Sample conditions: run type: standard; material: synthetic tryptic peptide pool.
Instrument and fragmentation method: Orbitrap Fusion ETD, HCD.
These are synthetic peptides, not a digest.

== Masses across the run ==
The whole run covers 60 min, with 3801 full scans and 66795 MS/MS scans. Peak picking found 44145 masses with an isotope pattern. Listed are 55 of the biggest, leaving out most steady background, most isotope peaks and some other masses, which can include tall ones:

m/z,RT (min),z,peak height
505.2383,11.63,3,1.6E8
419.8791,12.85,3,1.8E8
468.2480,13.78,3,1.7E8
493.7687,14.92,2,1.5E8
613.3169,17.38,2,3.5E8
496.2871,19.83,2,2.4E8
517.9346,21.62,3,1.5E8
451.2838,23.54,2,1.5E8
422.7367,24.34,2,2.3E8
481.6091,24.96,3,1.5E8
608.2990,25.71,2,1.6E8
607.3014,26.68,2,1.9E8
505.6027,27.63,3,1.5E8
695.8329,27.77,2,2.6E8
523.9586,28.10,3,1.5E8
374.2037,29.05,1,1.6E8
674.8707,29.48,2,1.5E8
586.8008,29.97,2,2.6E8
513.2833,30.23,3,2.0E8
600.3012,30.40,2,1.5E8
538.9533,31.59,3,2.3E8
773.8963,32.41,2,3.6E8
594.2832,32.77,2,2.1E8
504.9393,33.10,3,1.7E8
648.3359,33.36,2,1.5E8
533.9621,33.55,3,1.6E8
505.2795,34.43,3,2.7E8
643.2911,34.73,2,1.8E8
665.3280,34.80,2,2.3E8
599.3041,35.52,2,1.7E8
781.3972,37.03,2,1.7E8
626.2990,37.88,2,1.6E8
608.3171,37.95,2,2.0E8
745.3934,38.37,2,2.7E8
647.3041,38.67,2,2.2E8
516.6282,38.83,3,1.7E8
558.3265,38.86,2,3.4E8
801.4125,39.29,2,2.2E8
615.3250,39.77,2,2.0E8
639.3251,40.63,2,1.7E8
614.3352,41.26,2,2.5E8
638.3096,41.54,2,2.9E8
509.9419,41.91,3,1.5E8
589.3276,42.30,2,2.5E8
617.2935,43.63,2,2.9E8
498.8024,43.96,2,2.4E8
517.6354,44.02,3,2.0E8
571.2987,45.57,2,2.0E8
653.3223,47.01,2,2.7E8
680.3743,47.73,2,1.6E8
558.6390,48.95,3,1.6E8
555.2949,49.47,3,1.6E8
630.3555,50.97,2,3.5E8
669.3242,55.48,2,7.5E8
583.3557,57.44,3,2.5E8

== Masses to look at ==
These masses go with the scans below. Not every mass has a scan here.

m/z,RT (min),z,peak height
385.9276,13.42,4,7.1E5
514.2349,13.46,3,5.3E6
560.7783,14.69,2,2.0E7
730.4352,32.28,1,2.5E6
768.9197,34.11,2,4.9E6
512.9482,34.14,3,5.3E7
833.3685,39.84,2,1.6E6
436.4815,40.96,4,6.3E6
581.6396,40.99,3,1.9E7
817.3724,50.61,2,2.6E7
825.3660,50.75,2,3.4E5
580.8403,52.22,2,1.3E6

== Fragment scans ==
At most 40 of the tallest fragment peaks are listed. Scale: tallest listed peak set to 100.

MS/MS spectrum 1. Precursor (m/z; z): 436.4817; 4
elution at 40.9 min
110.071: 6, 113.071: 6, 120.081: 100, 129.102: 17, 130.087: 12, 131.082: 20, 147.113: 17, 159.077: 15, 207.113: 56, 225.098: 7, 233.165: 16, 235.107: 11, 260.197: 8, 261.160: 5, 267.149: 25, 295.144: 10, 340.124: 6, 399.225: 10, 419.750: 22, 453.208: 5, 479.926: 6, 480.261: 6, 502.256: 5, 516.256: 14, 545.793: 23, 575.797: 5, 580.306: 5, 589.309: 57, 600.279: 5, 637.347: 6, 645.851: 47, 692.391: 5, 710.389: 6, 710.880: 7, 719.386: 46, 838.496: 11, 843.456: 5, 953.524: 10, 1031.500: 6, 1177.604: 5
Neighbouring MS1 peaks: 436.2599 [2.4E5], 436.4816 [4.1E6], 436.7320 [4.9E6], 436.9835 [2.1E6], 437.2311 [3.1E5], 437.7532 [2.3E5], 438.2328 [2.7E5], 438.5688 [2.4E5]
Interpretation: ASFFLSHDQRFFLK (99%)
Labelled peaks: 120.081 is Imm-F, 589.309 is y9 2+, 207.113 is int(SF-CO), 645.851 is y10 2+, 719.386 is y11 2+, 267.149 is int(FF-CO), 545.793 is y8 2+, 419.750 is y6 2+, 131.082 is a2, 147.113 is y1, 129.102 is y1-H2O, 233.165 is int(FL-CO), 159.077 is b2, 130.087 is y1-NH3, 235.107 is int(SF), 838.496 is y6, 295.144 is int(FF), 953.524 is y7, 260.197 is y2, 225.098 is int(SH), 110.071 is Imm-H, 340.124 is int(SHD), 480.261 is y11 3+ iso1, 479.926 is y11 3+, 1177.604 is y9, 261.160 is int(FL), 453.208 is int(LSHD), 580.306 is y9-H2O 2+

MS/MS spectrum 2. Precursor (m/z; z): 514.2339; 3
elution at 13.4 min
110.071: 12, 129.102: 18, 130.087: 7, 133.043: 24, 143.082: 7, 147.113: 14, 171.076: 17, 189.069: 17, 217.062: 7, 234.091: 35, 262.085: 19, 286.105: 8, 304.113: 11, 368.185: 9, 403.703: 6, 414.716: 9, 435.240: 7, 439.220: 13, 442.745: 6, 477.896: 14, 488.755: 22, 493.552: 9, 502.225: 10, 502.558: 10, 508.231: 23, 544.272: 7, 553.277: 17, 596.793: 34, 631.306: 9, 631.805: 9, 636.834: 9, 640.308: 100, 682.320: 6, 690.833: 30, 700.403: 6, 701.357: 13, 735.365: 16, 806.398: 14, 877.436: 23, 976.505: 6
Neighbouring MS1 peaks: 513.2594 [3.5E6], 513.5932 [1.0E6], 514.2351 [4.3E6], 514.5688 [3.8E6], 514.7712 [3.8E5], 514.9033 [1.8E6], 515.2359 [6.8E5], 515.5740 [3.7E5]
Interpretation: C(+57.02)TSSEVAAHYC(+57.02)KK (99%)
Labelled peaks: 640.308 is y11 2+, 234.091 is a2, 596.793 is y10 2+, 690.833 is y12 2+, 133.043 is a1, 508.231 is p-H2O 3+, 877.436 is y7, 488.755 is y8 2+, 262.085 is b2, 129.102 is y1-H2O, 553.277 is y9 2+, 735.365 is y5, 147.113 is y1, 806.398 is y6, 439.220 is y7 2+, 110.071 is Imm-H, 304.113 is int(SSE), 368.185 is y5 2+, 631.805 is y11-H2O 2+ iso1, 631.306 is y11-H2O 2+, 286.105 is int(SSE-H2O), 130.087 is y1-NH3, 435.240 is y3, 143.082 is int(AA), 544.272 is y9-H2O 2+, 403.703 is y6 2+, 976.505 is y8, 682.320 is y12-NH3 2+

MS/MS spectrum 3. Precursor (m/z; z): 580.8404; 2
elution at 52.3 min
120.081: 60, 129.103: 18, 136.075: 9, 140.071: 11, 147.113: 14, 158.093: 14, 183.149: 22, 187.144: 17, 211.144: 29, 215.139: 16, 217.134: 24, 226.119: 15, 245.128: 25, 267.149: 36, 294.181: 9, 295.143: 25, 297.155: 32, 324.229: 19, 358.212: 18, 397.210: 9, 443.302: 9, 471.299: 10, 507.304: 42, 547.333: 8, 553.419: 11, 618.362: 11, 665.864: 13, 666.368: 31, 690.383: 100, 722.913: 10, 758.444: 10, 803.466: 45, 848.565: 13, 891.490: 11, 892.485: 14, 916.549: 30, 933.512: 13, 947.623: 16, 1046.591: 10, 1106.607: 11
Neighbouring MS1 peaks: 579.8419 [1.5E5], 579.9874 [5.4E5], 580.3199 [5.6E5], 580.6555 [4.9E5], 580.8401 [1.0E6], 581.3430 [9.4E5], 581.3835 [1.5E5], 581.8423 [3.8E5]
Interpretation: FPILPGEIFK (99%)
Labelled peaks: 690.383 is y6, 120.081 is Imm-F, 803.466 is y7, 507.304 is y9 2+, 916.549 is y8, 211.144 is int(PI), 245.128 is b2, 217.134 is a2, 183.149 is int(PI-CO), 324.229 is int(PIL), 358.212 is b3, 129.103 is y1-H2O, 147.113 is y1, 471.299 is b4, 397.210 is int(LPGE), 294.181 is y2, 443.302 is a4

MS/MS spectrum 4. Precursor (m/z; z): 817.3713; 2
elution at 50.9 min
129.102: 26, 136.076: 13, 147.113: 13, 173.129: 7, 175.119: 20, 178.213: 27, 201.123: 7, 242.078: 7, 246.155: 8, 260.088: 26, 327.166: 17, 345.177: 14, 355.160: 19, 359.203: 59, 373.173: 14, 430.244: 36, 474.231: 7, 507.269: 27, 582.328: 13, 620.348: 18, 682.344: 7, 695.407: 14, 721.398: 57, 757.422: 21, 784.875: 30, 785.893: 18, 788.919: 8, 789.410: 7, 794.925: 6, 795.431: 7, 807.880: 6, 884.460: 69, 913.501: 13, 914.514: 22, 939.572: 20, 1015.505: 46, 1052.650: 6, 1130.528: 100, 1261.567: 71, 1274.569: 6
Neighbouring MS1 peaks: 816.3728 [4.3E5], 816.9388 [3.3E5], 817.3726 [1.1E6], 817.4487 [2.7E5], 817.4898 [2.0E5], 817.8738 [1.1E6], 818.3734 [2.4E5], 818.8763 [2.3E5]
Interpretation: GDSLMDMYTLNFAR (99%)
Labelled peaks: 1130.528 is y9, 1261.567 is y10, 884.460 is y7, 721.398 is y6, 1015.505 is y8, 507.269 is y4, 260.088 is b3, 175.119 is y1, 355.160 is b4-H2O, 620.348 is y5, 345.177 is a4, 373.173 is b4, 136.076 is Imm-Y, 246.155 is y2, 242.078 is b3-H2O, 201.123 is int(SL), 173.129 is int(SL-CO)

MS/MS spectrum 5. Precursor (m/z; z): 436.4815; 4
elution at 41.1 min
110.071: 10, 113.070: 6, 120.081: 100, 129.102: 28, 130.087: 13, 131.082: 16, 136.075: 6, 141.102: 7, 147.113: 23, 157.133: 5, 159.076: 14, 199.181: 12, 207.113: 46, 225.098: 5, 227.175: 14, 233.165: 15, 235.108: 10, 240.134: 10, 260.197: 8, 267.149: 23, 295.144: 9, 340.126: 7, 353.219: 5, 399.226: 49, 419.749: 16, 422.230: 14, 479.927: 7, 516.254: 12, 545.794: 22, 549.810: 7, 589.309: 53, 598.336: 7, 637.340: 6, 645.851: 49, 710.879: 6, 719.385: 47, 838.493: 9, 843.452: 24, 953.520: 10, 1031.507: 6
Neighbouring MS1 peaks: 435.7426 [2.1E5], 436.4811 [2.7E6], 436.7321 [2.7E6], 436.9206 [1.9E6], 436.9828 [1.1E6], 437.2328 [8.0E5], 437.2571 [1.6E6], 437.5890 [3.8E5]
Same precursor as scan 1 and at about the same time. Recurring here: that scan's y6, y6 2+, y7, y8 2+, y9 2+, y10 2+, y11 2+ and y11 3+.
Interpretation: ASFFLSHDQRFFLK (99%)
Labelled peaks: 120.081 is Imm-F, 589.309 is y9 2+, 645.851 is y10 2+, 719.385 is y11 2+, 207.113 is int(SF-CO), 129.102 is y1-H2O, 267.149 is int(FF-CO), 147.113 is y1, 545.794 is y8 2+, 131.082 is a2, 419.749 is y6 2+, 159.076 is b2, 130.087 is y1-NH3, 110.071 is Imm-H, 953.520 is y7, 235.108 is int(SF), 838.493 is y6, 295.144 is int(FF), 260.197 is y2, 479.927 is y11 3+, 340.126 is int(SHD), 710.879 is y11-NH3 2+, 637.340 is y10-NH3 2+, 225.098 is int(SH)

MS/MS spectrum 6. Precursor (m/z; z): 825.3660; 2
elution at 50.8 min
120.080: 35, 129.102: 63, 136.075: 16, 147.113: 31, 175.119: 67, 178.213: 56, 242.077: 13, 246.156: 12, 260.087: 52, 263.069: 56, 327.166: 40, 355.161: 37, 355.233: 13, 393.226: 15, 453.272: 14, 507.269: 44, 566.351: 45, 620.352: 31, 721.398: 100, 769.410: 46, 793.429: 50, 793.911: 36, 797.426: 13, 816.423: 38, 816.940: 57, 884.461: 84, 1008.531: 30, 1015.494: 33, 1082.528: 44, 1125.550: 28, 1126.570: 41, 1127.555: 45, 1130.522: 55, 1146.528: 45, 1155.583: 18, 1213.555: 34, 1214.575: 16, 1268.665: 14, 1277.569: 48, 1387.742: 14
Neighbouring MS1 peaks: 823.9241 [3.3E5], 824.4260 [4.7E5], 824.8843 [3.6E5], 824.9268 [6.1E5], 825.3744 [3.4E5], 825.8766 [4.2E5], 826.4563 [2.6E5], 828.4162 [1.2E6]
Relative to scan 4, this peptide measures about 15.99 Da heavier. Shared peaks include scan 4's y1, y2, y4, y5, y6, y7, y8 and y9. Moved by the same mass: that scan's y10 to 1277.569.
Interpretation: GDSLM(+15.99)DMYTLNFAR (90%) / GDSLMDM(+15.99)YTLNFAR (10%)
Positional isomers that this scan does not fully resolve.
Labelled peaks, taking the likeliest candidate: 721.398 is y6, 884.461 is y7, 175.119 is y1, 263.069 is int(M(+15.99)D), 1130.522 is y9, 260.087 is b3, 1277.569 is y10, 507.269 is y4, 355.161 is b4-H2O, 120.080 is Imm-F, 1213.555 is y10-CH4SO, 1015.494 is y8, 620.352 is y5, 136.075 is Imm-Y, 1214.575 is y10-CH4SO iso1, 393.226 is y3, 242.077 is b3-H2O, 246.156 is y2

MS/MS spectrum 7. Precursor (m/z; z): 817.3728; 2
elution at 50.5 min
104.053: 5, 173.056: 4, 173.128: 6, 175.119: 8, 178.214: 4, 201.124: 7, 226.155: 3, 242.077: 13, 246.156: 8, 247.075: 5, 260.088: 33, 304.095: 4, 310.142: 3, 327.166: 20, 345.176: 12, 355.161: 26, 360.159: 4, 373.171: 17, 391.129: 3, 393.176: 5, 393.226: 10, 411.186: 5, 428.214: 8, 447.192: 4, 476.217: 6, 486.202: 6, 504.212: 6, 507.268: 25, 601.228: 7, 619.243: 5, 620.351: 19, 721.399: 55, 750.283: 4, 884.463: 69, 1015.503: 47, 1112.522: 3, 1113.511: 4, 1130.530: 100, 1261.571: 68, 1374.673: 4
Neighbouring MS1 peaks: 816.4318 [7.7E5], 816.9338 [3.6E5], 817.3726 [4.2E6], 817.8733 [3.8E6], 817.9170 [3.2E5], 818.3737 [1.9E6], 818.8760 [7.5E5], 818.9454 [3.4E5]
The same precursor as scan 4 and at about the same time. Shared peaks include scan 4's y2, y4, y5, y6, y7, y8, y9 and y10.
Interpretation: GDSLMDMYTLNFAR (99%)
Labelled peaks: 1130.530 is y9, 884.463 is y7, 1261.571 is y10, 721.399 is y6, 1015.503 is y8, 260.088 is b3, 355.161 is b4-H2O, 507.268 is y4, 620.351 is y5, 373.171 is b4, 242.077 is b3-H2O, 345.176 is a4, 393.226 is y3, 246.156 is y2, 175.119 is y1, 601.228 is b6-H2O, 201.124 is int(SL), 173.128 is int(SL-CO), 486.202 is b5-H2O, 504.212 is b5, 476.217 is a5, 619.243 is b6, 247.075 is int(MD), 104.053 is Imm-M, 173.056 is b2, 447.192 is int(DSLM), 360.159 is int(LMD), 750.283 is b7, 1113.511 is y9-NH3, 1112.522 is y9-H2O

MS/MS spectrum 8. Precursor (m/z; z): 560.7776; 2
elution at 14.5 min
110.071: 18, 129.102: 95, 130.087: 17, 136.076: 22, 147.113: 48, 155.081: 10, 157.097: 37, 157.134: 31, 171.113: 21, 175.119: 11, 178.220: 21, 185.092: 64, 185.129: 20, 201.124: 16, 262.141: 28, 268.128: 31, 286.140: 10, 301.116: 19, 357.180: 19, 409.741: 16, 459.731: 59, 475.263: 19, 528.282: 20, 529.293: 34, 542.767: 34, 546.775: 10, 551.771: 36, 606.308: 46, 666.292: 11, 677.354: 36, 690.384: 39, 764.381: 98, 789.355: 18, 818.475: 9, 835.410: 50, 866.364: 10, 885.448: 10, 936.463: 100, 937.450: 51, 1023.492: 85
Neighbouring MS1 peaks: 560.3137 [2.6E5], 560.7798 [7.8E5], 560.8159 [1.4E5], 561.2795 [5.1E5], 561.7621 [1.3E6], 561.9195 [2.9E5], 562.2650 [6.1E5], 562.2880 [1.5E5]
Interpretation: PSTASAGSSLDK (99%)
Labelled peaks: 936.463 is y10, 764.381 is y8, 129.102 is y1-H2O, 1023.492 is y11, 185.092 is b2, 459.731 is y10-H2O 2+, 937.450 is y10 iso1, 835.410 is y9, 147.113 is y1, 606.308 is y6, 157.097 is a2, 551.771 is p-H2O 2+, 677.354 is y7, 268.128 is b3-H2O, 262.141 is y2, 357.180 is b4, 130.087 is y1-NH3, 201.124 is int(SL), 286.140 is b3

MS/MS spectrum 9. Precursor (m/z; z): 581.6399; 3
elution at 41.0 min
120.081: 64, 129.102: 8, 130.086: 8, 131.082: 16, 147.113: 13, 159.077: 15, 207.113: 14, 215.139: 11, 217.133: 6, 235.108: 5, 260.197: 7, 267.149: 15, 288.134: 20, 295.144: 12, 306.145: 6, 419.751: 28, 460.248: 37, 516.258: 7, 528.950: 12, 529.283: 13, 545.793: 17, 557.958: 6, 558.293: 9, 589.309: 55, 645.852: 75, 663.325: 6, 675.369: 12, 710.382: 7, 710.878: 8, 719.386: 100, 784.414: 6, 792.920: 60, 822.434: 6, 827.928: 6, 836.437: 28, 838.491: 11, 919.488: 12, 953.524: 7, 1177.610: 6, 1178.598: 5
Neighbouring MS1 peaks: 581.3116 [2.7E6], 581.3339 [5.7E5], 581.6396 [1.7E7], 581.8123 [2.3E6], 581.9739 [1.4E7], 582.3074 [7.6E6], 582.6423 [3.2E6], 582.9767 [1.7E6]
The same neutral mass as scan 1, at another charge and at about the same time. Shared peaks include scan 1's y6, y6 2+, y7, y8 2+, y9, y9 2+, y10 2+ and y11 2+.
Interpretation: ASFFLSHDQRFFLK (99%)
Labelled peaks: 719.386 is y11 2+, 645.852 is y10 2+, 120.081 is Imm-F, 792.920 is y12 2+, 589.309 is y9 2+, 419.751 is y6 2+, 836.437 is y13 2+, 288.134 is b3-H2O, 545.793 is y8 2+, 131.082 is a2, 267.149 is int(FF-CO), 159.077 is b2, 207.113 is int(SF-CO), 529.283 is y12 3+ iso1, 147.113 is y1, 528.950 is y12 3+, 295.144 is int(FF), 838.491 is y6, 558.293 is y13 3+ iso1, 129.102 is y1-H2O, 130.086 is y1-NH3, 710.878 is y11-NH3 2+, 260.197 is y2, 953.524 is y7, 710.382 is y11-H2O 2+, 557.958 is y13 3+, 784.414 is y12-NH3 2+, 1177.610 is y9, 306.145 is b3, 827.928 is y13-NH3 2+, 235.108 is int(SF), 1178.598 is y9 iso1

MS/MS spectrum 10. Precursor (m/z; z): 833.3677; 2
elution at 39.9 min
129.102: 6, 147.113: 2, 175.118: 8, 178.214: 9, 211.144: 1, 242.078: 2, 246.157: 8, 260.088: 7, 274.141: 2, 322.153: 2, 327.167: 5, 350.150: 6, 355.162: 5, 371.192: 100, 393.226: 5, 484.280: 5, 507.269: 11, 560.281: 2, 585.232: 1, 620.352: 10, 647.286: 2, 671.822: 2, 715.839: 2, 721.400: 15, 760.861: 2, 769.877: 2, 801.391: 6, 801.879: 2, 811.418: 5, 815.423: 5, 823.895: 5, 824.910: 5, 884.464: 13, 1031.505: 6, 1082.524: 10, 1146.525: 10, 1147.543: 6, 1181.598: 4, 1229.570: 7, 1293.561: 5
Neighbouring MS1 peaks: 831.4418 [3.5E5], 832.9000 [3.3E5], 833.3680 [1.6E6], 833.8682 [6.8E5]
Relative to scan 6, the neutral mass is about 16.00 Da heavier. Recurring here: scan 6's b3, y1, y2, y3, y4, y5, y6 and y7. Shifted by that mass: scan 6's y8 to 1031.505, y9 to 1146.525, y10 to 1293.561.
Interpretation: GDSLM(+15.99)DM(+15.99)YTLNFAR (99%)
Labelled peaks: 721.400 is y6, 884.464 is y7, 507.269 is y4, 1146.525 is y9, 1082.524 is y9-CH4SO, 620.352 is y5, 246.157 is y2, 175.118 is y1, 260.088 is b3, 1229.570 is y10-CH4SO, 1147.543 is y9 iso1, 1031.505 is y8, 393.226 is y3, 1293.561 is y10, 355.162 is b4-H2O, 242.078 is b3-H2O, 647.286 is y10 2+

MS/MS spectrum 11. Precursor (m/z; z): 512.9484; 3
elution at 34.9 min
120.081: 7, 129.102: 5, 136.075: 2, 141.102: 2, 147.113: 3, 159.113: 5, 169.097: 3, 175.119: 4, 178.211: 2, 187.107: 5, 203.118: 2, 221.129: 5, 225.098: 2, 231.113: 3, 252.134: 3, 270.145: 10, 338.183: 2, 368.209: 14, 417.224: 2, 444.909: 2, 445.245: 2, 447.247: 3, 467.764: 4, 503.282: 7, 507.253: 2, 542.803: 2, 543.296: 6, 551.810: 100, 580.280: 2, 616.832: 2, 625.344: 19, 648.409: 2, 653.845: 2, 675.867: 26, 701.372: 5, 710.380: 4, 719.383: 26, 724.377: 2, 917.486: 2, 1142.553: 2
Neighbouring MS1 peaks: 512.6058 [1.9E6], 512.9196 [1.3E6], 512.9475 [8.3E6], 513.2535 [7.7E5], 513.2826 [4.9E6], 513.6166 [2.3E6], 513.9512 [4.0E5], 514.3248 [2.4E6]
Interpretation: VSTFPAGSFQARLR (99%)
Labelled peaks: 551.810 is y10 2+, 719.383 is y13 2+, 675.867 is y12 2+, 270.145 is b3-H2O, 120.081 is Imm-F, 503.282 is y9 2+, 543.296 is y10-NH3 2+, 159.113 is a2, 187.107 is b2, 175.119 is y1, 467.764 is y8 2+, 710.380 is y13-H2O 2+, 169.097 is b2-H2O, 542.803 is y10-H2O 2+, 917.486 is y8-NH3, 616.832 is y11-NH3 2+

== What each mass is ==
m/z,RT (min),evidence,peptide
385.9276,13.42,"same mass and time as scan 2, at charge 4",C(+57.02)TSSEVAAHYC(+57.02)KK
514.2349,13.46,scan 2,C(+57.02)TSSEVAAHYC(+57.02)KK
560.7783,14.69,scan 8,PSTASAGSSLDK
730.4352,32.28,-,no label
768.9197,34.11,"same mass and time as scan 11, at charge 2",VSTFPAGSFQARLR
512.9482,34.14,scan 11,VSTFPAGSFQARLR
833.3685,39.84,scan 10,GDSLM(+15.99)DM(+15.99)YTLNFAR
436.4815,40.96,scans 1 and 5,ASFFLSHDQRFFLK
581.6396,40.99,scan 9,ASFFLSHDQRFFLK
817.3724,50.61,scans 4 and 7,GDSLMDMYTLNFAR
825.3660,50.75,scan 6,GDSLM(+15.99)DMYTLNFAR (site uncertain)
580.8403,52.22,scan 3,FPILPGEIFK